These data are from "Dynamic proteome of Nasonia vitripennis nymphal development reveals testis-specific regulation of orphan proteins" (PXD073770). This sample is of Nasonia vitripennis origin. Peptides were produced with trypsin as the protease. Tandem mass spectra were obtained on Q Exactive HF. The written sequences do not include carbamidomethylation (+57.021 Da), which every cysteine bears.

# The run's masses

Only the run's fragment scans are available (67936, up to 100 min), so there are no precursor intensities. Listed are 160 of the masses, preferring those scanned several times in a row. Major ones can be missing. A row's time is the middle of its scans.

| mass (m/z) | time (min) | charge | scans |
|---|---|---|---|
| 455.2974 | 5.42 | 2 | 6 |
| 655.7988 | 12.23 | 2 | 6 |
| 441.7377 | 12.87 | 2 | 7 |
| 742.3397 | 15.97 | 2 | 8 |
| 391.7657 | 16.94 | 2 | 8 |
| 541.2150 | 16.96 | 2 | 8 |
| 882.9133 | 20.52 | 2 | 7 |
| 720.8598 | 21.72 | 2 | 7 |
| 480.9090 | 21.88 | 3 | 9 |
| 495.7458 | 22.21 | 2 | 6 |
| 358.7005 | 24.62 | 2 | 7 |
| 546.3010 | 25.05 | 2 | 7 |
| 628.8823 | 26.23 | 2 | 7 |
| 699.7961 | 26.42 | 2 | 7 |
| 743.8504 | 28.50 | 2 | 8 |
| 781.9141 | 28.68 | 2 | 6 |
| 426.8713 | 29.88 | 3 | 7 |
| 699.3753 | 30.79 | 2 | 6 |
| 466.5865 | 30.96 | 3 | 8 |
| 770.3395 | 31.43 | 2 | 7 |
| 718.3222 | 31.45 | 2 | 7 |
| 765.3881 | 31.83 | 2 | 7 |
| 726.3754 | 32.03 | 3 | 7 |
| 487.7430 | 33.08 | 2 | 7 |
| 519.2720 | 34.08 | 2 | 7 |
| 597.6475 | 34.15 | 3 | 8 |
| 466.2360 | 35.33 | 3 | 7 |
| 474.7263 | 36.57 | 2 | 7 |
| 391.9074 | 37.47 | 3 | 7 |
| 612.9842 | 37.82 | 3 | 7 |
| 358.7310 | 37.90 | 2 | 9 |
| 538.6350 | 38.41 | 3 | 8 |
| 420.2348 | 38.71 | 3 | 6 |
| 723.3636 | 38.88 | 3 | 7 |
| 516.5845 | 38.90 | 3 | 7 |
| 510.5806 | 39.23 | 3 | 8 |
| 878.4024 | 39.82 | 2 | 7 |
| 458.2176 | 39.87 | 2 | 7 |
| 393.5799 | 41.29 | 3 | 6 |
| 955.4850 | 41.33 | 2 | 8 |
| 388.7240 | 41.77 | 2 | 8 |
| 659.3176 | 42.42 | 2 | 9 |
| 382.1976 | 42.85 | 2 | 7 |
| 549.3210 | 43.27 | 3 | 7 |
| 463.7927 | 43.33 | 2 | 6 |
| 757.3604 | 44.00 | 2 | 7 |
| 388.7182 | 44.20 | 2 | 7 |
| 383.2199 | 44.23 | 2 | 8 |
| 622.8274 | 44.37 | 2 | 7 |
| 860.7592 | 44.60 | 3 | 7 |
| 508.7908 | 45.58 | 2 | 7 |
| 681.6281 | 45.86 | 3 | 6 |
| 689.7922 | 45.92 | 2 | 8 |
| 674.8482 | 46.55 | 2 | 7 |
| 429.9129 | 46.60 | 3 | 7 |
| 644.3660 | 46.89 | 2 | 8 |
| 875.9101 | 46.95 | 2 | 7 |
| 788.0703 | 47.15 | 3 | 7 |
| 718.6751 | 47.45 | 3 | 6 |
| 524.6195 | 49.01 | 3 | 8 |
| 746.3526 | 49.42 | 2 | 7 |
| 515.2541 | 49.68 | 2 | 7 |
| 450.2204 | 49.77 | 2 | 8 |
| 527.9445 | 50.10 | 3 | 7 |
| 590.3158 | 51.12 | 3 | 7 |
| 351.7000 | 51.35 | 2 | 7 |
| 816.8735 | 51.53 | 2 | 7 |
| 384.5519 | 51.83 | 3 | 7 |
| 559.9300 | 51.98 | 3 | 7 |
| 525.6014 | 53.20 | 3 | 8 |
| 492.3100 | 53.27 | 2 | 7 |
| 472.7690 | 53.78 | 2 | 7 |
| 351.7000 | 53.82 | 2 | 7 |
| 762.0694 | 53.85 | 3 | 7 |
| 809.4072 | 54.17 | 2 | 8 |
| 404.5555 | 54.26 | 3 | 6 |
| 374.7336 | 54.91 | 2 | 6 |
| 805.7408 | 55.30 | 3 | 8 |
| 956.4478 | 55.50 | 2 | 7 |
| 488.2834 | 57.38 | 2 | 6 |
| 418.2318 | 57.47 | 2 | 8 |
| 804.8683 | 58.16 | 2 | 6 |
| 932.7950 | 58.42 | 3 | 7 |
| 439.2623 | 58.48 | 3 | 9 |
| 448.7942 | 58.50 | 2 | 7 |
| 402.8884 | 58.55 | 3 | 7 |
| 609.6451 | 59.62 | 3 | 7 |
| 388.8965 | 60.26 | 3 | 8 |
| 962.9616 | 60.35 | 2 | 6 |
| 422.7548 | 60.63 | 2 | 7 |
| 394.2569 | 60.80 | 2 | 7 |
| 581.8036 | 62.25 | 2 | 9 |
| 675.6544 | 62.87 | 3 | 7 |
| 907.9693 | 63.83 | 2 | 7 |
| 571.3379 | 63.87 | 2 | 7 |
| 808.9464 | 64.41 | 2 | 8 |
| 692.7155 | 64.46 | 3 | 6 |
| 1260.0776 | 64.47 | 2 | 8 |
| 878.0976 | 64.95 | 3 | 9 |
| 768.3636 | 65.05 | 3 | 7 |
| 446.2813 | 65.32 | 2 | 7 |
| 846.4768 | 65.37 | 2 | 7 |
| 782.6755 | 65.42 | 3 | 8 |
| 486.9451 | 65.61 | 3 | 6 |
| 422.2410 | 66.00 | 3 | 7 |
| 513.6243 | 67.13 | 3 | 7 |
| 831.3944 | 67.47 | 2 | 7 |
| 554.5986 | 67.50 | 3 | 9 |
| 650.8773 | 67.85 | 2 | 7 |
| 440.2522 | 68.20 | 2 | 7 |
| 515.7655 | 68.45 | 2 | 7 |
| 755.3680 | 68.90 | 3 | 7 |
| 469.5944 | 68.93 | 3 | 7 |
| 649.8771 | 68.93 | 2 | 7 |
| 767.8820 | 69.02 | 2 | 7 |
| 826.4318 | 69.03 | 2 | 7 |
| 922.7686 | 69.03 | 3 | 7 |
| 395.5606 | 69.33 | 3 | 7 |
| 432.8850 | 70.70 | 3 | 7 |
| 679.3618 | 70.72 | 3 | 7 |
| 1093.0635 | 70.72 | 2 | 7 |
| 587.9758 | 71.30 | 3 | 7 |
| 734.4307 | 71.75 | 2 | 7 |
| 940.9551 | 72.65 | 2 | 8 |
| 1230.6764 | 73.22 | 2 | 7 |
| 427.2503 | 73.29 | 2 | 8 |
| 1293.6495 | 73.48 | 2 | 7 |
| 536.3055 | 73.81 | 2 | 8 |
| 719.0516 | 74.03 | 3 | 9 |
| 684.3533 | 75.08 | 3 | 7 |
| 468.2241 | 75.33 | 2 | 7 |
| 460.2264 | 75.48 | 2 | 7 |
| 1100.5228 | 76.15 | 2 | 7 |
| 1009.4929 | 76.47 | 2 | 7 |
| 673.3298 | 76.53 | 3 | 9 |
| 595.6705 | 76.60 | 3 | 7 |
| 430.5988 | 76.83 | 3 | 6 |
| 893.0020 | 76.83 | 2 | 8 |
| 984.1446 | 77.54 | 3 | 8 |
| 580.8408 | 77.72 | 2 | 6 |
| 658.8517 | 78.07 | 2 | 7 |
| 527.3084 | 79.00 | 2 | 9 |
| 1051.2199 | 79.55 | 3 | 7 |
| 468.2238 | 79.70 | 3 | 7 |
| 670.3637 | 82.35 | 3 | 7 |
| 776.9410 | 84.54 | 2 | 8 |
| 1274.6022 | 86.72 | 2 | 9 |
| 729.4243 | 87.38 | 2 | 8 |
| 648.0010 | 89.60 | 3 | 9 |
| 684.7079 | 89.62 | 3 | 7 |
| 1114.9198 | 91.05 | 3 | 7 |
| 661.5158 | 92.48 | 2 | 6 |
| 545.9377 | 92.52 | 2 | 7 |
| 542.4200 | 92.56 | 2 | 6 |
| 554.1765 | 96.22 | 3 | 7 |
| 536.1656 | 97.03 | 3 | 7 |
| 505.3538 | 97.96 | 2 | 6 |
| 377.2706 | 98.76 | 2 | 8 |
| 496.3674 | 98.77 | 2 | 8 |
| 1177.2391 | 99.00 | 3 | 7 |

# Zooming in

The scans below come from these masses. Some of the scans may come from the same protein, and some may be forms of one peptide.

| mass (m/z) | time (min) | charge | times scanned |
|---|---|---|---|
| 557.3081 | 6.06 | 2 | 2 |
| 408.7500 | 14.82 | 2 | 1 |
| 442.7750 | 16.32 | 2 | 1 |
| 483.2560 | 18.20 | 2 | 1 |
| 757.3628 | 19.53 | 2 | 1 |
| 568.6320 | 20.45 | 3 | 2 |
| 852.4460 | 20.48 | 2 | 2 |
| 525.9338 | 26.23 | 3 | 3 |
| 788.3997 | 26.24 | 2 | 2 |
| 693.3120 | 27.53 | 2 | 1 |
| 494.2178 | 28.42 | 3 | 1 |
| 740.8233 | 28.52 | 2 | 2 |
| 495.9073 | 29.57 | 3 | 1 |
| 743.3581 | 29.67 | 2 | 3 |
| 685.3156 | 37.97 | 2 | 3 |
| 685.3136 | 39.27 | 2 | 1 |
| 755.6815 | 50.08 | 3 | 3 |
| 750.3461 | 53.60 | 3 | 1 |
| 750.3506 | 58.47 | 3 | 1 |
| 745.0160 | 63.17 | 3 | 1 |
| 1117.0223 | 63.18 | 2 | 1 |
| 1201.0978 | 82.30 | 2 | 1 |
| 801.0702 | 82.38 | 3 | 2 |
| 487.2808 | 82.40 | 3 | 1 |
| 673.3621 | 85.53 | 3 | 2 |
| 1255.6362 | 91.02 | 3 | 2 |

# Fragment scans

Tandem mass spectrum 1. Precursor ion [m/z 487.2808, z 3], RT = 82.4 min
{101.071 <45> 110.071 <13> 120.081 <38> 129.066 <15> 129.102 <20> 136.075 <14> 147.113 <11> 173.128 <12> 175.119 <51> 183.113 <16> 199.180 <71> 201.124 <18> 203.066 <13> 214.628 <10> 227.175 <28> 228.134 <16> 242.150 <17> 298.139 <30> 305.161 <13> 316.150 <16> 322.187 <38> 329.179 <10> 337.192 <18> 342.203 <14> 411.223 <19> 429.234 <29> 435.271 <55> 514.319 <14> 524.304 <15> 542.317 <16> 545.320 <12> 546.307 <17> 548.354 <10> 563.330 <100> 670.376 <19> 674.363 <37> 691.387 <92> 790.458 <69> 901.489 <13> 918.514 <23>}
Candidates, best first:
- LLDSLQVQQLFR, 99%
Source protein: Spectrin alpha chain (A0A7M7IPM5)
Assignments:
ion	m/z
y1	175.119
y2	322.187
y3	435.271
y4	563.330
y5	691.387
y6	790.458
y7	918.514
b2	227.175
b3	342.203
b4	429.234
b5	542.317
b6	670.376
y2-NH3	305.161
y4-H2O	545.320
y4-NH3	546.307
y5-NH3	674.363
y7-NH3	901.489
b4-H2O	411.223
b5-H2O	524.304
a2	199.180
a5	514.319
internal SL-CO	173.128
internal SL-H2O	183.113
internal SL	201.124
internal DS	203.066
internal QV	228.134
internal LQ	242.150
internal LDS-H2O	298.139
internal LDS	316.150
internal SLQ	329.179
Imm-Q	101.071
Imm-F	120.081

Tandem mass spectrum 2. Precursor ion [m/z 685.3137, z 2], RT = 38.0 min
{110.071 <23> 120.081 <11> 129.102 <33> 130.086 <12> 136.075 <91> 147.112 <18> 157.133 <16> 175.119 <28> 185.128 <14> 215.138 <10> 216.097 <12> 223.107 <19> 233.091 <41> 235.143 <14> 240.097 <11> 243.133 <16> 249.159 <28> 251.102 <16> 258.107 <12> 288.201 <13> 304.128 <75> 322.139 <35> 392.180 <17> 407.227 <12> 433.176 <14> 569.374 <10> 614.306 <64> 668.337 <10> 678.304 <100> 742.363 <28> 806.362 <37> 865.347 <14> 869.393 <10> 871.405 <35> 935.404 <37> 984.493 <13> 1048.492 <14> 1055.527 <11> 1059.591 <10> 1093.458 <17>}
Candidates, best first:
- YSALEQPMQM[+15.9949]R, 50%
- YSALEQPM[+15.9949]QMR, 50%
Source protein: Spectrin alpha chain (A0A7M7IPM5)
Assignments (top candidate):
ion	m/z
y1	175.119
y5	678.304
y6	806.362
y7	935.404
b2	251.102
b3	322.139
y5-CH4SO	614.306
y6-CH4SO	742.363
y7-CH4SO	871.405
y8-CH4SO	984.493
y9-CH4SO	1055.527
b2-H2O	233.091
b3-H2O	304.128
a2	223.107
internal AL-CO	157.133
internal AL	185.128
internal LE-CO	215.138
internal EQ-H2O	240.097
internal LE	243.133
internal EQ	258.107
Imm-Y	136.075

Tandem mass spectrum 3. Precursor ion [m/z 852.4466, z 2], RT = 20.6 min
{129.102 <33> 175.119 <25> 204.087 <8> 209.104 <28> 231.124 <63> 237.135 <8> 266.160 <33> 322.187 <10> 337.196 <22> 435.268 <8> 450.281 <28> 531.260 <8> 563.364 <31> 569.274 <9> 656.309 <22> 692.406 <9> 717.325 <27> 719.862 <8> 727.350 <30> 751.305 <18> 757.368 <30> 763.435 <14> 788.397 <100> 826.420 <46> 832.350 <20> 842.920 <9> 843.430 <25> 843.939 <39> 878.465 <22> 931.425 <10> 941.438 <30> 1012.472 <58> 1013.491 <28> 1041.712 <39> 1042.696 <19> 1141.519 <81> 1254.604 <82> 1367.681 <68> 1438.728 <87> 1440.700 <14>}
Candidates, best first:
- KHALLEADVASHQER, 99%
Source protein: Spectrin alpha chain (A0A7M7IPM5)
Assignments:
ion	m/z
y1	175.119
y4	569.274
y5	656.309
y6	727.350
y7	826.420
y8	941.438
y9	1012.472
y10	1141.519
y11	1254.604
y12	1367.681
y13	1438.728
y13(2+)	719.862
y14(2+)	788.397
b2	266.160
b3	337.196
b4	450.281
b5	563.364
b6	692.406
b7	763.435
b8	878.465
p-H2O(2+)	843.430
p-NH3(2+)	843.939
internal HA	209.104
internal HAL	322.187
internal HALL	435.268

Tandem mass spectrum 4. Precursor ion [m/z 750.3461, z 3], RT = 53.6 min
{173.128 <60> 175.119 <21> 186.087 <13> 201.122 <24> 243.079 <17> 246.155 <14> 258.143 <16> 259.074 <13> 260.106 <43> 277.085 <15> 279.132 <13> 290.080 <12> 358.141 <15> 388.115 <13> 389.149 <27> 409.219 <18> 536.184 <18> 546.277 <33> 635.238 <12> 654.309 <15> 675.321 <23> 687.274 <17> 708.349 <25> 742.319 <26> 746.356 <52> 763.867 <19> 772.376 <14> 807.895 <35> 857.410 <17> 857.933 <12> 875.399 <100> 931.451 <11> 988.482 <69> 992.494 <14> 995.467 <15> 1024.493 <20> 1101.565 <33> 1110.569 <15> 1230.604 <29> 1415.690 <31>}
Candidates, best first:
- MQEM[+15.9949]VAQGQELIEAEHYAR, 99%
Source protein: Spectrin alpha chain (A0A7M7IPM5)
Assignments:
ion	m/z
y1	175.119
y2	246.155
y3	409.219
y4	546.277
y5	675.321
y6	746.356
y7	875.399
y8	988.482
y9	1101.565
y10	1230.604
y12	1415.690
y12(2+)	708.349
y13(2+)	772.376
y14(2+)	807.895
y17(2+)	995.467
b2	260.106
b3	389.149
b4	536.184
y13-NH3(2+)	763.867
b2-NH3	243.079
internal QG	186.087
internal EM[+15.9949]-H2O	259.074
internal EM[+15.9949]	277.085

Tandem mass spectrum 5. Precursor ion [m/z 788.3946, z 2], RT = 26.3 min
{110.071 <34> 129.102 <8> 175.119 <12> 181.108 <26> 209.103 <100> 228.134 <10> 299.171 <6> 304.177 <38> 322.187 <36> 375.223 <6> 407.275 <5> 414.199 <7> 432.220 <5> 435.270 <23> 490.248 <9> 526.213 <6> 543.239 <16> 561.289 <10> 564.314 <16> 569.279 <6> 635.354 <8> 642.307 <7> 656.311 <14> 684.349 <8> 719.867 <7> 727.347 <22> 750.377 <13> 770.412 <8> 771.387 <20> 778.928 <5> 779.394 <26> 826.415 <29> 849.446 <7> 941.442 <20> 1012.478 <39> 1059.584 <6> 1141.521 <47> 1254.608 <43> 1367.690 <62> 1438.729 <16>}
Compared with scan 3, the neutral mass is about 128.10 Da lighter. Recurring here: scan 3's y7, y8, y9, y10, y11, y12, y13 and y13(2+). Moved by the same mass: scan 3's b4 to 322.187 (b3 here), b5 to 435.270 (b4 here), b6 to 564.314 (b5 here), b8 to 750.377 (b7 here).
Candidates, best first:
- HALLEADVASHQER, 99%
Source protein: Spectrin alpha chain (A0A7M7IPM5)
Assignments:
ion	m/z
y1	175.119
y3	432.220
y4	569.279
y5	656.311
y6	727.347
y7	826.415
y8	941.442
y9	1012.478
y10	1141.521
y11	1254.608
y12	1367.690
y12(2+)	684.349
y13	1438.729
y13(2+)	719.867
b2	209.103
b3	322.187
b4	435.270
b5	564.314
b6	635.354
b7	750.377
b8	849.446
b3-H2O	304.177
a2	181.108
a4	407.275
p-H2O(2+)	779.394
Imm-H	110.071

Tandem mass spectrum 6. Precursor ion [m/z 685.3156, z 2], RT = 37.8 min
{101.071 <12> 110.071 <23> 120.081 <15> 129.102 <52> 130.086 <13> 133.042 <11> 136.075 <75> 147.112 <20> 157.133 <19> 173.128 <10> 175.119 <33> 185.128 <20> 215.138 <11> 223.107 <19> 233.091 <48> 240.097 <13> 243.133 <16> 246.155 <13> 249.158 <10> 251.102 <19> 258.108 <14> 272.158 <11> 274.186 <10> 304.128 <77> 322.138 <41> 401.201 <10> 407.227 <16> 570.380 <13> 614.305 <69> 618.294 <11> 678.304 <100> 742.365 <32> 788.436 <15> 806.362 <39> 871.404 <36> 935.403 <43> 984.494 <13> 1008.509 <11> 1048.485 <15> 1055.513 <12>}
Candidates, best first:
- YSALEQPMQM[+15.9949]R, 50%
- YSALEQPM[+15.9949]QMR, 45%
Source protein: Spectrin alpha chain (A0A7M7IPM5)
Assignments (top candidate):
ion	m/z
y1	175.119
y5	678.304
y6	806.362
y7	935.403
b2	251.102
b3	322.138
b9	1048.485
y5-CH4SO	614.305
y6-CH4SO	742.365
y7-CH4SO	871.404
y8-CH4SO	984.494
b2-H2O	233.091
b3-H2O	304.128
a2	223.107
internal AL-CO	157.133
internal AL	185.128
internal LE-CO	215.138
internal EQ-H2O	240.097
internal LE	243.133
internal EQ	258.108
internal SAL	272.158
internal SALE	401.201
Imm-Q	101.071
Imm-Y	136.075

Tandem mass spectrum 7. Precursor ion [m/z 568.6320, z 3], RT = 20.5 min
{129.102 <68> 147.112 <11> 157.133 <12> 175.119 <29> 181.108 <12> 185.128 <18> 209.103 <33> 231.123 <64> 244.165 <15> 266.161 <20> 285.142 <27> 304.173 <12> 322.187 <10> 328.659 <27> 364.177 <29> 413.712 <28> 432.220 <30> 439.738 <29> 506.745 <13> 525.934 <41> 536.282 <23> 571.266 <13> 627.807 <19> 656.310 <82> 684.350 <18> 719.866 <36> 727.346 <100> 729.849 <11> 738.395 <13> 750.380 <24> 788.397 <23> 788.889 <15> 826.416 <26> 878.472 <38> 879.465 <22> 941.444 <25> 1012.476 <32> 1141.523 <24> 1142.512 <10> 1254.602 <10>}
The same neutral mass as scan 3, at another charge and at about the same time. Recurring here: scan 3's y6, y7, y8, y9, y10, y11, y13(2+) and y14(2+).
Candidates, best first:
- KHALLEADVASHQER, 99%
Source protein: Spectrin alpha chain (A0A7M7IPM5)
Assignments:
ion	m/z
y1	175.119
y3	432.220
y4(2+)	285.142
y5	656.310
y5(2+)	328.659
y6	727.346
y6(2+)	364.177
y7	826.416
y7(2+)	413.712
y8	941.444
y9	1012.476
y9(2+)	506.745
y10	1141.523
y10(2+)	571.266
y11	1254.602
y11(2+)	627.807
y12(2+)	684.350
y13(2+)	719.866
y14(2+)	788.397
y14(3+)	525.934
b2	266.161
b8	878.472
b8(2+)	439.738
internal AL-CO	157.133
internal HA-CO	181.108
internal AL	185.128
internal HA	209.103
internal HAL	322.187

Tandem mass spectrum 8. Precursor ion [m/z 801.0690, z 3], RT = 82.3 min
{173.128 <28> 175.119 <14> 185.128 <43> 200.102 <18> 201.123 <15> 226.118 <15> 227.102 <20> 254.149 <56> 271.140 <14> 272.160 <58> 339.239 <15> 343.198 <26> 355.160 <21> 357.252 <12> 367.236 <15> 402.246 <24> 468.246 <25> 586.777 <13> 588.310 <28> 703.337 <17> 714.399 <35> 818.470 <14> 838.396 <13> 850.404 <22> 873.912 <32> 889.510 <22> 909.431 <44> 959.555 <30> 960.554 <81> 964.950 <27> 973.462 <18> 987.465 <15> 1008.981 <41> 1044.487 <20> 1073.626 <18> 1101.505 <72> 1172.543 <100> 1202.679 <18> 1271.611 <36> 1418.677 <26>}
Candidates, best first:
- IASIAQAAEQFVAGGHFDADNIR, 99%
Source protein: Spectrin alpha chain (A0A7M7IPM5)
Assignments:
ion	m/z
y1	175.119
y3	402.246
y5	588.310
y6	703.337
y7	850.404
y8	987.465
y9	1044.487
y10	1101.505
y11	1172.543
y11(2+)	586.777
y12	1271.611
y13	1418.677
y15(2+)	838.396
y16(2+)	873.912
y17(2+)	909.431
y18(2+)	973.462
y19(2+)	1008.981
b2	185.128
b3	272.160
y18-NH3(2+)	964.950
b3-H2O	254.149
b4-H2O	367.236
internal SI-CO	173.128
internal AQ	200.102
internal SI	201.123
internal AQA	271.140
internal ASIA	343.198
Probable co-eluting peptide: ATPQEIAAATVTALSR (2+), giving y8 818.470, y9 889.510, y11 1073.626, y12 1202.679

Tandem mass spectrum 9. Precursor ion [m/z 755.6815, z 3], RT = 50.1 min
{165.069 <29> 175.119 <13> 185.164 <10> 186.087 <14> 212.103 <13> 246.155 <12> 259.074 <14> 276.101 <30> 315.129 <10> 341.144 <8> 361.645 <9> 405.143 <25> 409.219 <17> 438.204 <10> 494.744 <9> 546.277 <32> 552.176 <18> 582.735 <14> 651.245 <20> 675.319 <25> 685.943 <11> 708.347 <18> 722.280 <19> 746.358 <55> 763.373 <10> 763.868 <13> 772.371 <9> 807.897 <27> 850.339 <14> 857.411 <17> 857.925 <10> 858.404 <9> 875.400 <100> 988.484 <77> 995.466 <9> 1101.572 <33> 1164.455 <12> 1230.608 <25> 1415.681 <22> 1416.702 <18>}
Compared with scan 4, this peptide measures about 16.01 Da heavier. Recurring here: scan 4's y8, y9, y10, y12, y12(2+), y13(2+), y14(2+) and y17(2+). Moved by the same mass: scan 4's b4 to 552.176.
Candidates, best first:
- M[+15.9949]QEM[+15.9949]VAQGQELIEAEHYAR, 99%
Source protein: Spectrin alpha chain (A0A7M7IPM5)
Assignments:
ion	m/z
y1	175.119
y2	246.155
y3	409.219
y4	546.277
y5	675.319
y6	746.358
y7	875.400
y7(2+)	438.204
y8	988.484
y8(2+)	494.744
y9	1101.572
y10	1230.608
y12	1415.681
y12(2+)	708.347
y13(2+)	772.371
y14(2+)	807.897
y17(2+)	995.466
b2	276.101
b3	405.143
b4	552.176
b5	651.245
b6	722.280
b7	850.339
b10	1164.455
y13-H2O(2+)	763.373
y13-NH3(2+)	763.868
b2-CH4SO	212.103
b2-NH3	259.074
b3-CH4SO	341.144
internal QG	186.087
internal GQE	315.129

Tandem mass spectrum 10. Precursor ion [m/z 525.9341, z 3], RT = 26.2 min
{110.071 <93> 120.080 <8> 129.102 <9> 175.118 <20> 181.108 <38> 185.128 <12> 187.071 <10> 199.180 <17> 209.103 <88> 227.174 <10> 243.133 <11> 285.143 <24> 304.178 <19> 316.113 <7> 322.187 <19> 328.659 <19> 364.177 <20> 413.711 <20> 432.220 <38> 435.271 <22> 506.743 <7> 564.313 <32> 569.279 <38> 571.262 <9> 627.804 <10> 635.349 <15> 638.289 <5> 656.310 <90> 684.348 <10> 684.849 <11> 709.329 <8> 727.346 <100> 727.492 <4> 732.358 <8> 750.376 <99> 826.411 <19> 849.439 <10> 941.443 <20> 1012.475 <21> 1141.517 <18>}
The same neutral mass as scan 5, in a different charge state and at about the same time. The peaks in common include scan 5's y4, y5, y6, y7, y8, y9, y10 and y12(2+).
Candidates, best first:
- HALLEADVASHQER, 99%
Source protein: Spectrin alpha chain (A0A7M7IPM5)
Assignments:
ion	m/z
y1	175.118
y3	432.220
y4	569.279
y4(2+)	285.143
y5	656.310
y5(2+)	328.659
y6	727.346
y6(2+)	364.177
y7	826.411
y7(2+)	413.711
y8	941.443
y9	1012.475
y9(2+)	506.743
y10	1141.517
y10(2+)	571.262
y11(2+)	627.804
y12(2+)	684.348
b2	209.103
b3	322.187
b4	435.271
b5	564.313
b6	635.349
b7	750.376
b8	849.439
y6-H2O	709.329
b3-H2O	304.178
b7-H2O	732.358
a2	181.108
internal AL	185.128
internal AD	187.071
internal LL-CO	199.180
internal LL	227.174
internal LE	243.133
internal EAD	316.113
Imm-H	110.071
y12(2+) iso1	684.849

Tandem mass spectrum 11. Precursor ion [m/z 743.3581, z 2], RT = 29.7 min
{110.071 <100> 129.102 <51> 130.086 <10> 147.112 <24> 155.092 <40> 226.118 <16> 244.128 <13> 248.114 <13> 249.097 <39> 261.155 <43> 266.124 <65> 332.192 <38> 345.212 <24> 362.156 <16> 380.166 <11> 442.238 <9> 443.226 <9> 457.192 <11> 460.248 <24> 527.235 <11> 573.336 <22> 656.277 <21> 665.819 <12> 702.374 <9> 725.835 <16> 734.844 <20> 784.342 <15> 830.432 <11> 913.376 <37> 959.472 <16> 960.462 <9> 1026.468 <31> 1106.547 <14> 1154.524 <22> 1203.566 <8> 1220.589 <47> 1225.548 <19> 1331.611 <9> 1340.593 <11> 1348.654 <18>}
Candidates, best first:
- HQNFEQELQANK, 99%
Source protein: Spectrin alpha chain (A0A7M7IPM5)
Assignments:
ion	m/z
y1	147.112
y2	261.155
y3	332.192
y4	460.248
y5	573.336
y6	702.374
y7	830.432
y8	959.472
y9	1106.547
y10	1220.589
y11	1348.654
b2	266.124
b3	380.166
b4	527.235
b5	656.277
b6	784.342
b7	913.376
b7(2+)	457.192
b8	1026.468
b9	1154.524
b10	1225.548
y1-H2O	129.102
y1-NH3	130.086
y2-NH3	244.128
y4-H2O	442.238
y4-NH3	443.226
y10-NH3	1203.566
y11-NH3	1331.611
y11-H2O(2+)	665.819
b2-H2O	248.114
b2-NH3	249.097
b3-H2O	362.156
p-NH3(2+)	734.844
Imm-H	110.071

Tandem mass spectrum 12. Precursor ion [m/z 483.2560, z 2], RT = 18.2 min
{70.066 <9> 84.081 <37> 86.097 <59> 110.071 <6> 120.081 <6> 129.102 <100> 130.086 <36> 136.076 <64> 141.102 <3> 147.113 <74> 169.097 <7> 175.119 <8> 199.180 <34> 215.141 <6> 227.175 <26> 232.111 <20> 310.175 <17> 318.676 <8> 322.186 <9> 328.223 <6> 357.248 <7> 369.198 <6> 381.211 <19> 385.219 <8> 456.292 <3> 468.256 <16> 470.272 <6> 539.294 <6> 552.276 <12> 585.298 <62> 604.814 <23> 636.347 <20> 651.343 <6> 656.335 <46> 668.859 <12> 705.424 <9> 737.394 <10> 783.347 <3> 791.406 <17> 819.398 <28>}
Candidates, best first:
- RALEDAYK, 99%
Source protein: Spectrin alpha chain (A0A7M7IPM5)
Assignments:
ion	m/z
y1	147.113
y2	310.175
y3	381.211
b4	470.272
b5	585.298
b6	656.335
b7	819.398
y1-H2O	129.102
y1-NH3	130.086
a7	791.406
Imm-K-NH3	84.081
Imm-L/I	86.097
Imm-Y	136.076
Probable co-eluting peptide: LLTPAPSHK (2+), giving b2 227.175, b3 328.223, y4 468.256, y5 539.294, y6 636.347, y7 737.394

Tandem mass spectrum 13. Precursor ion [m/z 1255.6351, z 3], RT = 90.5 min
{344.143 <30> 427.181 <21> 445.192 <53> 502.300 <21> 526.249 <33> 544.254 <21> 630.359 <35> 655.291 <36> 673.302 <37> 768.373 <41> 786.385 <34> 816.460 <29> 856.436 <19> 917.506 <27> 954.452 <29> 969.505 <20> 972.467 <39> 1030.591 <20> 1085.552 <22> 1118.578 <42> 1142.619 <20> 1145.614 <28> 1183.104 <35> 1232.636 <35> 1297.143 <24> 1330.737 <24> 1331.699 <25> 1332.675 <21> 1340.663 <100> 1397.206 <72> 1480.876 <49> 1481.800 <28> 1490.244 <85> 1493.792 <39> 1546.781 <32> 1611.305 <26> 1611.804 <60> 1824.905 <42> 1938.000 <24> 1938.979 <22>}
Candidates, best first:
- TVEDVELWLSEVEGQLLSEDYGKDLTSVQNLQK, 99%
Source protein: Spectrin alpha chain (A0A7M7IPM5)
Assignments:
ion	m/z
y4	502.300
y5	630.359
y7	816.460
y8	917.506
y9	1030.591
y10	1145.614
y12	1330.737
y13	1493.792
y16	1824.905
y17	1938.000
y17(2+)	969.505
y20(2+)	1118.578
y21(2+)	1183.104
y22(2+)	1232.636
y23(2+)	1297.143
y24(2+)	1340.663
y25(2+)	1397.206
y26(2+)	1490.244
y27(2+)	1546.781
y28(2+)	1611.305
b4	445.192
b5	544.254
b6	673.302
b7	786.385
b8	972.467
b9	1085.552
b4-H2O	427.181
b5-H2O	526.249
b6-H2O	655.291
b7-H2O	768.373
b8-H2O	954.452
internal VED	344.143
y28(2+) iso1	1611.804

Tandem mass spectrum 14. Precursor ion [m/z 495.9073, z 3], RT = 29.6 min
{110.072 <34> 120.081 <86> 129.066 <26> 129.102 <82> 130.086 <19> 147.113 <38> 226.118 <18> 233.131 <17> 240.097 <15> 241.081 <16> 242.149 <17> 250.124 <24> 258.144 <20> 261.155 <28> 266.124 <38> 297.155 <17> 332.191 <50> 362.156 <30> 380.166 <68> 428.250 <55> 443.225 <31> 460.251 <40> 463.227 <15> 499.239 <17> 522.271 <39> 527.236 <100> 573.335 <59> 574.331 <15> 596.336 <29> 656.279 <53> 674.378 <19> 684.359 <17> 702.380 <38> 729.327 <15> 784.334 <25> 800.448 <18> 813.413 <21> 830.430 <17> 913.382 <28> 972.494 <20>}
The same neutral mass as scan 11, at another charge and at about the same time. Shared peaks include scan 11's b7, y1, y2, y3, y4, y5, y6 and y7.
Candidates, best first:
- HQNFEQELQANK, 99%
Source protein: Spectrin alpha chain (A0A7M7IPM5)
Assignments:
ion	m/z
y1	147.113
y2	261.155
y3	332.191
y4	460.251
y5	573.335
y6	702.380
y7	830.430
b2	266.124
b3	380.166
b4	527.236
b5	656.279
b6	784.334
b7	913.382
y1-H2O	129.102
y1-NH3	130.086
y4-NH3	443.225
y7-NH3	813.413
b3-H2O	362.156
a4	499.239
internal LQ	242.149
Imm-H	110.072
Imm-F	120.081

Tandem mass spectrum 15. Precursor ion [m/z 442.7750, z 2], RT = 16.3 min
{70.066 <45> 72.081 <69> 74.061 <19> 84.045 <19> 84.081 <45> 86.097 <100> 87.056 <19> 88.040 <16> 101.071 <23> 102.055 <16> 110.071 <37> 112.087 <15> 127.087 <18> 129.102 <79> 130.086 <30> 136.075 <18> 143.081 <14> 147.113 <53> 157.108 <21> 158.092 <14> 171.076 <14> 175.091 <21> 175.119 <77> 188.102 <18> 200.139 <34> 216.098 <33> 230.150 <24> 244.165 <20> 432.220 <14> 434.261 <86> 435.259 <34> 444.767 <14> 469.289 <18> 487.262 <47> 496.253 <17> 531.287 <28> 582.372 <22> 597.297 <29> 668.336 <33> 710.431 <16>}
Candidates, best first:
- RQALLQR, 90%
Source protein: Spectrin alpha chain (A0A7M7IPM5)
Assignments:
ion	m/z
y1	175.119
b4	469.289
b5	582.372
b6	710.431
y1-H2O	157.108
y1-NH3	158.092
p-NH3(2+)	434.261
Imm-Q-NH3	84.045
Imm-L/I	86.097
Imm-Q	101.071
Imm-R-NH3	112.087

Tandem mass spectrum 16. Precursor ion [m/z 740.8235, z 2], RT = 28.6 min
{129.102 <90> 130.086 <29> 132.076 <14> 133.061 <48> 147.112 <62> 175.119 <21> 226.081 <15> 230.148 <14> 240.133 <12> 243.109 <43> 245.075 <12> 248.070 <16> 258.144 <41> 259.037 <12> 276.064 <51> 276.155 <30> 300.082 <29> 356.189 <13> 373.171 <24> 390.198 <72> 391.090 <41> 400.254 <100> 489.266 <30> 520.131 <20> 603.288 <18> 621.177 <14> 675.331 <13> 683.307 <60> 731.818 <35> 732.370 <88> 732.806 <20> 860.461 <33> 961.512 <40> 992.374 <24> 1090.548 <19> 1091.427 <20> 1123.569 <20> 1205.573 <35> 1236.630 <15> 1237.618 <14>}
Candidates, best first:
- DCDETKGWVNEK, 99%
Source protein: Spectrin alpha chain (A0A7M7IPM5)
Assignments:
ion	m/z
y1	147.112
y2	276.155
y3	390.198
y4	489.266
y6	732.370
y7	860.461
y8	961.512
y9	1090.548
y10	1205.573
y10(2+)	603.288
y11(2+)	683.307
b2	276.064
b3	391.090
b4	520.131
b5	621.177
b8	992.374
y1-H2O	129.102
y1-NH3	130.086
y2-H2O	258.144
y3-NH3	373.171
a2	248.070
p-H2O(2+)	731.818
internal TK	230.148
internal DE	245.075

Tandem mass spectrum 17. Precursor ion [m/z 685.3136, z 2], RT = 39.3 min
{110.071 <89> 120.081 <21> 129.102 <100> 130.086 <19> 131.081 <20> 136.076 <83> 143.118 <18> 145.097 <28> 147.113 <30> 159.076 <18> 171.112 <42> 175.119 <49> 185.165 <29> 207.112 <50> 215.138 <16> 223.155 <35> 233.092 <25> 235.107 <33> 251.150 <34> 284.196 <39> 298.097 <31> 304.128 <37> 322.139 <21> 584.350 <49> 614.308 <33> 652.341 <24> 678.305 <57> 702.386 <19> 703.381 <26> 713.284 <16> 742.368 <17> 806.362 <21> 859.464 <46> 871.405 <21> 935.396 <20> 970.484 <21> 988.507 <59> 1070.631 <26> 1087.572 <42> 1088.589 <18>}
Candidates, best first:
- YSALEQPM[+15.9949]QMR, 55%
- YSALEQPMQM[+15.9949]R, 45%
Source protein: Spectrin alpha chain (A0A7M7IPM5)
Assignments (top candidate):
ion	m/z
y1	175.119
y5	678.305
y6	806.362
y7	935.396
b3	322.139
y5-CH4SO	614.308
y6-CH4SO	742.368
y7-CH4SO	871.405
b2-H2O	233.092
b3-H2O	304.128
Imm-Y	136.076
Probable co-eluting peptide: VAIVEGNQALQTK (2+), giving y1 147.113, b2 171.112, b3 284.196, y8 859.464, y9 988.507, y10 1087.572

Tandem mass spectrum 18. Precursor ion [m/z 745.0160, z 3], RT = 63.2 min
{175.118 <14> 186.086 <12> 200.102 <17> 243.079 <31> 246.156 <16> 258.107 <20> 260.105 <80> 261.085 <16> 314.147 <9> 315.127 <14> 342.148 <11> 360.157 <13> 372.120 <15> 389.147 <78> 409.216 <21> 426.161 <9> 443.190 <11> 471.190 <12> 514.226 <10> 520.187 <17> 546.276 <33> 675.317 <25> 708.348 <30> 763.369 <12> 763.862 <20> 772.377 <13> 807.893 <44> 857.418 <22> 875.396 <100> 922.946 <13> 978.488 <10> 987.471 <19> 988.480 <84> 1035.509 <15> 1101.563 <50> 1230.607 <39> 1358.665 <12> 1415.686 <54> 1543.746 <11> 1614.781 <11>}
Compared with scan 4, the neutral mass is about 15.99 Da lighter. The peaks in common include scan 4's y7, y8, y9, y10, y12, y12(2+), y13(2+) and y14(2+). Moved by the same mass, divided by the ion's charge: scan 4's b4 to 520.187, y17(2+) to 987.471.
Candidates, best first:
- MQEMVAQGQELIEAEHYAR, 99%
Source protein: Spectrin alpha chain (A0A7M7IPM5)
Assignments:
ion	m/z
y1	175.118
y2	246.156
y3	409.216
y4	546.276
y5	675.317
y7	875.396
y8	988.480
y9	1101.563
y10	1230.607
y12	1415.686
y12(2+)	708.348
y13	1543.746
y13(2+)	772.377
y14	1614.781
y14(2+)	807.893
y16(2+)	922.946
y17(2+)	987.471
b2	260.105
b3	389.147
b4	520.187
y13-H2O(2+)	763.369
y13-NH3(2+)	763.862
b2-NH3	243.079
b3-NH3	372.120
internal QG	186.086
internal AQ	200.102
internal QE	258.107
internal QGQ	314.147
internal GQE	315.127
internal EMV-H2O	342.148
internal EMV	360.157
internal QGQE	443.190

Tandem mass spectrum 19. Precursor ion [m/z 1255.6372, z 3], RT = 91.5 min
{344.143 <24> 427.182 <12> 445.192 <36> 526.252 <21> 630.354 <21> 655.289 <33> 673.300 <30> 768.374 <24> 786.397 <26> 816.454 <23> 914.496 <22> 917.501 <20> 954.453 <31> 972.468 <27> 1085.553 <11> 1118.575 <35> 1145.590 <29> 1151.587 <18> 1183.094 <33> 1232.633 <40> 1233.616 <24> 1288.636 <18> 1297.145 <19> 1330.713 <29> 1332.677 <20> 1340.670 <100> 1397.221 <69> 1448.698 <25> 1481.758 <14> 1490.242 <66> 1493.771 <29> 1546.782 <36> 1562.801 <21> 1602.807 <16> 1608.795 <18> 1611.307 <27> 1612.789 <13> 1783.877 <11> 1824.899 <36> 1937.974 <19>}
Same precursor as scan 13. Recurring here: scan 13's y21(2+), y22(2+), y23(2+), y24(2+), y25(2+), y26(2+), y27(2+) and y28(2+).
Candidates, best first:
- TVEDVELWLSEVEGQLLSEDYGKDLTSVQNLQK, 90%
Source protein: Spectrin alpha chain (A0A7M7IPM5)
Assignments:
ion	m/z
y5	630.354
y7	816.454
y8	917.501
y12	1330.713
y13	1493.771
y14	1608.795
y16	1824.899
y17	1937.974
y20(2+)	1118.575
y21(2+)	1183.094
y22(2+)	1232.633
y23(2+)	1297.145
y24(2+)	1340.670
y25(2+)	1397.221
y26(2+)	1490.242
y27(2+)	1546.782
y28(2+)	1611.307
b4	445.192
b6	673.300
b7	786.397
b8	972.468
b9	1085.553
y23-NH3(2+)	1288.636
y26-NH3(2+)	1481.758
y28-NH3(2+)	1602.807
b4-H2O	427.182
b5-H2O	526.252
b6-H2O	655.289
b7-H2O	768.374
b8-H2O	954.453
internal VED	344.143

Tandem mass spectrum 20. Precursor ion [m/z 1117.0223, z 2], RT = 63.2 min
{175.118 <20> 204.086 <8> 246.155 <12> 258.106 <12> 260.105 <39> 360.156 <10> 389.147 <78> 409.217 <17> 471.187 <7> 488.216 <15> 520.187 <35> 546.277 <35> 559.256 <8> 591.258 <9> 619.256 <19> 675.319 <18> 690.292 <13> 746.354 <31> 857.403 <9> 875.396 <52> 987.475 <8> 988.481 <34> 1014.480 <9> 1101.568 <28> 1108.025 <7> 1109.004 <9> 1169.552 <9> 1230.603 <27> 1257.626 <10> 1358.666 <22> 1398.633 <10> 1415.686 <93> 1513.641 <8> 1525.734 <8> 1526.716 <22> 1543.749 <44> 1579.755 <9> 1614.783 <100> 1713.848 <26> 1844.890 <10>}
Same neutral mass as scan 18, in a different charge state and at about the same time. Shared peaks include scan 18's y7, y8, y9, y10, y12, y13, y14 and y17(2+).
Candidates, best first:
- MQEMVAQGQELIEAEHYAR, 99%
Source protein: Spectrin alpha chain (A0A7M7IPM5)
Assignments:
ion	m/z
y1	175.118
y2	246.155
y3	409.217
y4	546.277
y5	675.319
y6	746.354
y7	875.396
y8	988.481
y9	1101.568
y10	1230.603
y12	1415.686
y13	1543.749
y14	1614.783
y15	1713.848
y16	1844.890
y17(2+)	987.475
b2	260.105
b3	389.147
b4	520.187
b5	619.256
b6	690.292
y13-H2O	1525.734
y13-NH3	1526.716
a5	591.258
internal QE	258.106
internal EMV	360.156
internal QEMV	488.216

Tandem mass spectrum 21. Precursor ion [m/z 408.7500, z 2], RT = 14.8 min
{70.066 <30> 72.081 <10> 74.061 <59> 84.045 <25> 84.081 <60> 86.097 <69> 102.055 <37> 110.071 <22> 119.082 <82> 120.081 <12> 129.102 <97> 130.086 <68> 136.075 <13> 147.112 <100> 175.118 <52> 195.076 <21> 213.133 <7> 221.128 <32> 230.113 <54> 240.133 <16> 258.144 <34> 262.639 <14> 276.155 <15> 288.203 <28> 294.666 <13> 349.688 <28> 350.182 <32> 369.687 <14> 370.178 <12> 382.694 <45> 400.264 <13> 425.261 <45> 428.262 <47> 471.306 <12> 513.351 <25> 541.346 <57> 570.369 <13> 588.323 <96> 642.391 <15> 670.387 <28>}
Candidates, best first:
- LRASLEK, 30%
- RSALLEK, 30%
Assignments (top candidate):
ion	m/z
y1	147.112
y2	276.155
b4	428.262
b5	541.346
b6	670.387
y1-H2O	129.102
y1-NH3	130.086
y2-H2O	258.144
a4	400.264
a5	513.351
a6	642.391
Imm-E-H2O	84.045
Imm-K-NH3	84.081
Imm-L/I	86.097
Imm-E	102.055

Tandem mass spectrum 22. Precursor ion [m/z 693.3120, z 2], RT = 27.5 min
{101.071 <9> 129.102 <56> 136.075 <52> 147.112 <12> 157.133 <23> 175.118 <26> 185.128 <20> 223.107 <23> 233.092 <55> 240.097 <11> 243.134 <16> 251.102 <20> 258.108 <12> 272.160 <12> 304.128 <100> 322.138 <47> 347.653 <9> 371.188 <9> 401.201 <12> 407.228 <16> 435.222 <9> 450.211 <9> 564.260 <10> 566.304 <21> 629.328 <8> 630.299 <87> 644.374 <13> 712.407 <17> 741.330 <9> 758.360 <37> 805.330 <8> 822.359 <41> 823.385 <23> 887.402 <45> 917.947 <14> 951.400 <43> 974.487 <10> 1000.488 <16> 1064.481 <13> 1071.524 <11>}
Candidates, best first:
- YSALEQPM[+15.9949]QM[+15.9949]R, 99%
Source protein: Spectrin alpha chain (A0A7M7IPM5)
Assignments:
ion	m/z
y1	175.118
y3	450.211
y5(2+)	347.653
y6	822.359
y7	951.400
b2	251.102
b3	322.138
b4	435.222
b5	564.260
y5-CH4SO	630.299
y6-CH4SO	758.360
y6-NH3	805.330
y7-CH4SO	887.402
y8-CH4SO	1000.488
y9-CH4SO	1071.524
b2-H2O	233.092
b3-H2O	304.128
a2	223.107
a4	407.228
internal AL-CO	157.133
internal AL	185.128
internal EQ-H2O	240.097
internal LE	243.134
internal EQ	258.108
internal SAL	272.160
internal SALE	401.201
Imm-Q	101.071
Imm-Y	136.075

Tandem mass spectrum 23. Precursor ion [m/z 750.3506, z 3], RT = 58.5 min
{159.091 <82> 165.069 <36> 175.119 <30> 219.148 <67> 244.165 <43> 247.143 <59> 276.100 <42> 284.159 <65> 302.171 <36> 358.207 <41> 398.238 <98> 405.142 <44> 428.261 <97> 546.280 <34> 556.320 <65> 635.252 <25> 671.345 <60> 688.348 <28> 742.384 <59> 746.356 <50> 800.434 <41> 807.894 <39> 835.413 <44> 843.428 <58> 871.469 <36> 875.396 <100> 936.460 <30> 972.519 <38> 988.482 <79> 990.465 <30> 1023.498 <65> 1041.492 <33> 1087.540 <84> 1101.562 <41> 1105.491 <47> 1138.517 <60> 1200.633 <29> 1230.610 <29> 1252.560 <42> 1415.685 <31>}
Same precursor as scan 4, but 5 min later. A modification may sit on another residue here, which would move the fragments between the two sites. Shared peaks include scan 4's y4, y6, y7, y8, y9, y10, y12 and y14(2+).
Candidates, best first:
- M[+15.9949]QEMVAQGQELIEAEHYAR, 99%
Source protein: Spectrin alpha chain (A0A7M7IPM5)
Assignments:
ion	m/z
y1	175.119
y4	546.280
y6	746.356
y7	875.396
y8	988.482
y9	1101.562
y10	1230.610
y12	1415.685
y14(2+)	807.894
b2	276.100
b3	405.142
b5	635.252
Probable co-eluting peptide: VFFDM[+15.9949]TADGAPVGR (2+), giving b2 247.143, y4 428.261, y6 556.320, y7 671.345, y8 742.384, y9 843.428, y10 990.465, y11 1105.491, y12 1252.560

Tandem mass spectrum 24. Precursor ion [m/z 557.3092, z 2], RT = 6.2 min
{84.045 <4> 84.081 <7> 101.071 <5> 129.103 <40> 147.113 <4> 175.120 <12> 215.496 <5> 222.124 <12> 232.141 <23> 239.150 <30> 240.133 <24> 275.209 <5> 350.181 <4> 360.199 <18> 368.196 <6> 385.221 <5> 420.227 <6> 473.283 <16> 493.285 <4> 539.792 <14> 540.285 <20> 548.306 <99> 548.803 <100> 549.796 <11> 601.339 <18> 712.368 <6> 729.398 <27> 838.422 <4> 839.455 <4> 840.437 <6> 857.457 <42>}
Candidates, best first:
- QKQQQLQGR, 99%
Source protein: Spectrin alpha chain (A0A7M7IPM5)
Assignments:
ion	m/z
y1	175.120
y2	232.141
y3	360.199
y4	473.283
y5	601.339
y6	729.398
y7	857.457
y8(2+)	493.285
b3	385.221
y6-NH3	712.368
y7-NH3	840.437
b2-H2O	239.150
b2-NH3	240.133
b3-NH3	368.196
a1	101.071
p-H2O(2+)	548.306
p-NH3(2+)	548.803
Imm-Q-NH3	84.045
Imm-K-NH3	84.081

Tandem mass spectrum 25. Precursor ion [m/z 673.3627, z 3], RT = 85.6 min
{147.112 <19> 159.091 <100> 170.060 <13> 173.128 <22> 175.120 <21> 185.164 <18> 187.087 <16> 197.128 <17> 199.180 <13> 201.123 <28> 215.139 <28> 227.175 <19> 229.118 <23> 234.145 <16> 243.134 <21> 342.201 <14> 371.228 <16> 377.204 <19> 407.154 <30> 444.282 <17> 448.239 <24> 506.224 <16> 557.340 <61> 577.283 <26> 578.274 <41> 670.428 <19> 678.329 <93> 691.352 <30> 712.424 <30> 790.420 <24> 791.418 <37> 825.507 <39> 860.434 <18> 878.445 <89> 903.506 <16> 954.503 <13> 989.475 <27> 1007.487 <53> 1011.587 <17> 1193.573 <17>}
Candidates, best first:
- IKEIVELWESLTEATEK, 98%
Source protein: Spectrin alpha chain (A0A7M7IPM5)
Assignments:
ion	m/z
y1	147.112
y3	377.204
y4	448.239
y5	577.283
y6	678.329
y7	791.418
y8	878.445
y9	1007.487
y10	1193.573
b3	371.228
b6	712.424
b7	825.507
b8	1011.587
y8-H2O	860.434
y9-H2O	989.475
b4-NH3(2+)	234.145
internal SL-CO	173.128
internal LT-H2O	197.128
internal SL	201.123
internal LT	215.139
internal VE	229.118
internal EI	243.134
internal EIV	342.201
Imm-W	159.091

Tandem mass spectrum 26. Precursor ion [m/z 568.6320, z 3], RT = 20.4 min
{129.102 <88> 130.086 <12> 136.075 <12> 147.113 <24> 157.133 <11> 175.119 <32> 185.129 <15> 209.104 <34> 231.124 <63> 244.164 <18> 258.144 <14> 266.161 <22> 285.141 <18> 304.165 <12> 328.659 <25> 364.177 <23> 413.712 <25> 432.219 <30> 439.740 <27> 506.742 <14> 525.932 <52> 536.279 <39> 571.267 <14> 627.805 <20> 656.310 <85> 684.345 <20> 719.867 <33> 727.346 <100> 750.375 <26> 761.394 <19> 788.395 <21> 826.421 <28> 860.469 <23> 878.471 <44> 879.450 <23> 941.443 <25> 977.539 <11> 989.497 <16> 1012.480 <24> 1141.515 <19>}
The same precursor as scan 7 and at about the same time. The peaks in common include scan 7's y9(2+), y10, y10(2+), y11(2+), y12(2+), y13(2+), y14(2+) and y14(3+).
Candidates, best first:
- KHALLEADVASHQER, 99%
Source protein: Spectrin alpha chain (A0A7M7IPM5)
Assignments:
ion	m/z
y1	175.119
y2	304.165
y3	432.219
y4(2+)	285.141
y5	656.310
y5(2+)	328.659
y6	727.346
y6(2+)	364.177
y7	826.421
y7(2+)	413.712
y8	941.443
y9	1012.480
y9(2+)	506.742
y10	1141.515
y10(2+)	571.267
y11(2+)	627.805
y12(2+)	684.345
y13(2+)	719.867
y14(2+)	788.395
y14(3+)	525.932
b2	266.161
b8	878.471
b8(2+)	439.740
b9	977.539
internal AL-CO	157.133
internal AL	185.129
internal HA	209.104
internal VAS	258.144

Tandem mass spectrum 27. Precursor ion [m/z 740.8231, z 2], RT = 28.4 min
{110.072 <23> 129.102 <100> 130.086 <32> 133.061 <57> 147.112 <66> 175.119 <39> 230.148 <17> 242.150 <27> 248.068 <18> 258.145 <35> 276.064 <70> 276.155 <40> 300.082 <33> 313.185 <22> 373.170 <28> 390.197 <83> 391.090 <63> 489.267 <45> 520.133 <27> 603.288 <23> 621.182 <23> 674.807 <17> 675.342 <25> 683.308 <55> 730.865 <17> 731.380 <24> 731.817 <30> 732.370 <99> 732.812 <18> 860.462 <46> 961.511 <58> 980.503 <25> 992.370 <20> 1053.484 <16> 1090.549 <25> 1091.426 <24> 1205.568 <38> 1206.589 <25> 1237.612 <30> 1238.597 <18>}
Same precursor as scan 16 and at about the same time. Shared peaks include scan 16's y4, y6, y7, y8, y9, y10, y10(2+) and y11(2+).
Candidates, best first:
- DCDETKGWVNEK, 99%
Source protein: Spectrin alpha chain (A0A7M7IPM5)
Assignments:
ion	m/z
y1	147.112
y2	276.155
y3	390.197
y4	489.267
y5	675.342
y6	732.370
y7	860.462
y8	961.511
y9	1090.549
y10	1205.568
y10(2+)	603.288
y11(2+)	683.308
b2	276.064
b3	391.090
b4	520.133
b5	621.182
b8	992.370
b9	1091.426
y1-H2O	129.102
y1-NH3	130.086
y2-H2O	258.145
y3-NH3	373.170
a2	248.068
p-H2O(2+)	731.817
internal TK	230.148

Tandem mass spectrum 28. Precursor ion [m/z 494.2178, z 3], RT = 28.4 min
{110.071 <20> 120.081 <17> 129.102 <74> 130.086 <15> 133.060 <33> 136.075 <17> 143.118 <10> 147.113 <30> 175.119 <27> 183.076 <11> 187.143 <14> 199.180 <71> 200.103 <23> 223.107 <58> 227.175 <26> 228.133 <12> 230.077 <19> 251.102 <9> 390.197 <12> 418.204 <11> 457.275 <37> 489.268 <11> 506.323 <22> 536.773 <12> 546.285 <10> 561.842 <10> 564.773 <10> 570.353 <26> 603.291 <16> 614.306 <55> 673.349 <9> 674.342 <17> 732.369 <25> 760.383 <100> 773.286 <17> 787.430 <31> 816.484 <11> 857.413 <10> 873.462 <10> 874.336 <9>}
The same neutral mass as scan 27, in a different charge state and at about the same time. Recurring here: scan 27's y1, y3, y4, y6 and y10(2+).
Candidates, best first:
- DCDETKGWVNEK, 90%
Source protein: Spectrin alpha chain (A0A7M7IPM5)
Assignments:
ion	m/z
y1	147.113
y3	390.197
y4	489.268
y6	732.369
y10(2+)	603.291
y1-H2O	129.102
y1-NH3	130.086
y9-H2O(2+)	536.773

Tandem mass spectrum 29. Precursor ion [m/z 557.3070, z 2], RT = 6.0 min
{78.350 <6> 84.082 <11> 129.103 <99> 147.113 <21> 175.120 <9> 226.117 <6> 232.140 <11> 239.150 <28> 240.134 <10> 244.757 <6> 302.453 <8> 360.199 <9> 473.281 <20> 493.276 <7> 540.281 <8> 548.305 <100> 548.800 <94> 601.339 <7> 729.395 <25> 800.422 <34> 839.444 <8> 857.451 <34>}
The same precursor as scan 24 and at about the same time. Shared peaks include scan 24's y1, y2, y3, y4, y5, y6, y7 and y8(2+).
Candidates, best first:
- QKQQQLQGR, 90%
Source protein: Spectrin alpha chain (A0A7M7IPM5)
Assignments:
ion	m/z
y1	175.120
y2	232.140
y3	360.199
y4	473.281
y5	601.339
y6	729.395
y7	857.451
y8(2+)	493.276
b2-H2O	239.150
b2-NH3	240.134
p-H2O(2+)	548.305
p-NH3(2+)	548.800
Imm-K-NH3	84.082

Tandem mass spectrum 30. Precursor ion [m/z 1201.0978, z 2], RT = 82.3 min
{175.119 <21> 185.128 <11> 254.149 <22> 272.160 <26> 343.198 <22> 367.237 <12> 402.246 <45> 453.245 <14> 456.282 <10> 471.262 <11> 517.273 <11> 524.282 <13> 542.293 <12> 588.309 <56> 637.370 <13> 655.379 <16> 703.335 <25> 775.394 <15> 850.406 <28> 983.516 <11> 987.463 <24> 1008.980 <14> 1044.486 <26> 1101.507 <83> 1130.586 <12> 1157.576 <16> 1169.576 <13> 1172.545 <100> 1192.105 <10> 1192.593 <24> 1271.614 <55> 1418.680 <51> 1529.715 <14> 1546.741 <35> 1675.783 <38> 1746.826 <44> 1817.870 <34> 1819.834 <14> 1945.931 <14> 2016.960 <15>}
Same neutral mass as scan 8, in a different charge state and at about the same time. The peaks in common include scan 8's y7, y8, y9, y10, y11, y12, y13 and y19(2+).
Candidates, best first:
- IASIAQAAEQFVAGGHFDADNIR, 99%
Source protein: Spectrin alpha chain (A0A7M7IPM5)
Assignments:
ion	m/z
y1	175.119
y3	402.246
y4	517.273
y5	588.309
y6	703.335
y7	850.406
y8	987.463
y9	1044.486
y10	1101.507
y11	1172.545
y12	1271.614
y13	1418.680
y14	1546.741
y15	1675.783
y16	1746.826
y17	1817.870
y18	1945.931
y19	2016.960
y19(2+)	1008.980
b2	185.128
b3	272.160
b5	456.282
b7	655.379
b10	983.516
b11	1130.586
y14-NH3	1529.715
b3-H2O	254.149
b4-H2O	367.237
b7-H2O	637.370
p-NH3(2+)	1192.593
internal ASIA	343.198

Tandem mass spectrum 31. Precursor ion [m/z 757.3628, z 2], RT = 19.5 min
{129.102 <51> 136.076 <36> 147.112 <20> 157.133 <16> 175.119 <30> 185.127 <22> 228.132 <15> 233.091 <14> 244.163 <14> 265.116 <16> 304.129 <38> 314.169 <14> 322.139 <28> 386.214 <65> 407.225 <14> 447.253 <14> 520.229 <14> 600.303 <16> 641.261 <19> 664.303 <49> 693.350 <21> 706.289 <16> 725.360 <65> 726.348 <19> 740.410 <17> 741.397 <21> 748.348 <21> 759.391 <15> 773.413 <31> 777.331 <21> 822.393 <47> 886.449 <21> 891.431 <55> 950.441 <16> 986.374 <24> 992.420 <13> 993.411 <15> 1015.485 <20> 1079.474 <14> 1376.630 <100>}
Candidates, best first:
- YSALEQPM[+15.9949]QM[+15.9949]RK, 90%
Source protein: Spectrin alpha chain (A0A7M7IPM5)
Assignments:
ion	m/z
y1	147.112
y6	822.393
y7	950.441
b3	322.139
y1-H2O	129.102
b2-H2O	233.091
b3-H2O	304.129
p-CH4SO(2+)	725.360
p-H2O(2+)	748.348
internal ALE	314.169
Imm-Y	136.076

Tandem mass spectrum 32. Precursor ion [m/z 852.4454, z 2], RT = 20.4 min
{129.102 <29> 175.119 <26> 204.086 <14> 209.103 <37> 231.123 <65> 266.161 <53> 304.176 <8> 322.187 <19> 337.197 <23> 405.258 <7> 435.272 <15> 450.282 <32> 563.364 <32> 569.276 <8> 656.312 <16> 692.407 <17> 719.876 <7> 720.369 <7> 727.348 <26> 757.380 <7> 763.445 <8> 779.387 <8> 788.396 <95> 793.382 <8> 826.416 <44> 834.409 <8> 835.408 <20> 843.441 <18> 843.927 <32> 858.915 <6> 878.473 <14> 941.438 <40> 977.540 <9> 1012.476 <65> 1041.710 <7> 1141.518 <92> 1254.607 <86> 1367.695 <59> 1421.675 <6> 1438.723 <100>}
Same neutral mass as scan 7, in a different charge state and at about the same time. The peaks in common include that scan's y5, y6, y7, y8, y9, y10, y11 and y14(2+).
Candidates, best first:
- KHALLEADVASHQER, 99%
Source protein: Spectrin alpha chain (A0A7M7IPM5)
Assignments:
ion	m/z
y1	175.119
y4	569.276
y5	656.312
y6	727.348
y7	826.416
y8	941.438
y9	1012.476
y10	1141.518
y11	1254.607
y12	1367.695
y13	1438.723
y14(2+)	788.396
b2	266.161
b3	337.197
b4	450.282
b5	563.364
b6	692.407
b7	763.445
b8	878.473
b9	977.540
y14-H2O(2+)	779.387
p-H2O(2+)	843.441
p-NH3(2+)	843.927
internal HA	209.103
internal HAL	322.187
internal HALL	435.272

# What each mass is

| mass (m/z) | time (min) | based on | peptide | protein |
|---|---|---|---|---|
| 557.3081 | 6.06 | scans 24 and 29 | QKQQQLQGR | Spectrin alpha chain (A0A7M7IPM5) |
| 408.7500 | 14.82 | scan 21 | LRASLEK (only a guess) | - |
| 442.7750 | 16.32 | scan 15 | RQALLQR | Spectrin alpha chain (A0A7M7IPM5) |
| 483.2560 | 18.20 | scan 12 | RALEDAYK | Spectrin alpha chain (A0A7M7IPM5) |
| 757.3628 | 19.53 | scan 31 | YSALEQPM[+15.9949]QM[+15.9949]RK | Spectrin alpha chain (A0A7M7IPM5) |
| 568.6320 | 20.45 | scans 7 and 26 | KHALLEADVASHQER | Spectrin alpha chain (A0A7M7IPM5) |
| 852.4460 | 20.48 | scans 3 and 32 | KHALLEADVASHQER | Spectrin alpha chain (A0A7M7IPM5) |
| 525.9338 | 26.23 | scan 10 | HALLEADVASHQER | Spectrin alpha chain (A0A7M7IPM5) |
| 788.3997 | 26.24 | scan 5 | HALLEADVASHQER | Spectrin alpha chain (A0A7M7IPM5) |
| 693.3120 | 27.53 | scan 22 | YSALEQPM[+15.9949]QM[+15.9949]R | Spectrin alpha chain (A0A7M7IPM5) |
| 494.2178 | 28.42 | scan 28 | DCDETKGWVNEK | Spectrin alpha chain (A0A7M7IPM5) |
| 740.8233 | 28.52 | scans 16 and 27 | DCDETKGWVNEK | Spectrin alpha chain (A0A7M7IPM5) |
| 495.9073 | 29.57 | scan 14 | HQNFEQELQANK | Spectrin alpha chain (A0A7M7IPM5) |
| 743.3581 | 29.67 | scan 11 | HQNFEQELQANK | Spectrin alpha chain (A0A7M7IPM5) |
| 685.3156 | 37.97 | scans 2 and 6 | YSALEQPMQM[+15.9949]R (site uncertain) | Spectrin alpha chain (A0A7M7IPM5) |
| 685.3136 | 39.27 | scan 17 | YSALEQPM[+15.9949]QMR (site uncertain) | Spectrin alpha chain (A0A7M7IPM5) |
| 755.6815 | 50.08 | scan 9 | M[+15.9949]QEM[+15.9949]VAQGQELIEAEHYAR | Spectrin alpha chain (A0A7M7IPM5) |
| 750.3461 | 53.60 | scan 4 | MQEM[+15.9949]VAQGQELIEAEHYAR | Spectrin alpha chain (A0A7M7IPM5) |
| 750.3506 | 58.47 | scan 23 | M[+15.9949]QEMVAQGQELIEAEHYAR | Spectrin alpha chain (A0A7M7IPM5) |
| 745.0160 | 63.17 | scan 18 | MQEMVAQGQELIEAEHYAR | Spectrin alpha chain (A0A7M7IPM5) |
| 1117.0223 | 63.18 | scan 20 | MQEMVAQGQELIEAEHYAR | Spectrin alpha chain (A0A7M7IPM5) |
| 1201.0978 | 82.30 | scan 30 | IASIAQAAEQFVAGGHFDADNIR | Spectrin alpha chain (A0A7M7IPM5) |
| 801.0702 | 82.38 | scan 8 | IASIAQAAEQFVAGGHFDADNIR | Spectrin alpha chain (A0A7M7IPM5) |
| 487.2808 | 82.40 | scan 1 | LLDSLQVQQLFR | Spectrin alpha chain (A0A7M7IPM5) |
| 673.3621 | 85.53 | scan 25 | IKEIVELWESLTEATEK | Spectrin alpha chain (A0A7M7IPM5) |
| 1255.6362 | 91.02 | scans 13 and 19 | TVEDVELWLSEVEGQLLSEDYGKDLTSVQNLQK | Spectrin alpha chain (A0A7M7IPM5) |

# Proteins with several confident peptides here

- Scans 1, 2, 3, 4, 5, 6, 7, 8, 9, 10, 11, 12, 13, 14, 15, 16, 17, 18, 19, 20, 22, 23, 24, 25, 26, 27, 28, 29, 30, 31 and 32: 14 peptides of Spectrin alpha chain (A0A7M7IPM5). These scans cover residues 553-559, 572-579, 586-597, 619-630, 633-651, 658-674, 691-782 and 785-796 of its 2436 residues.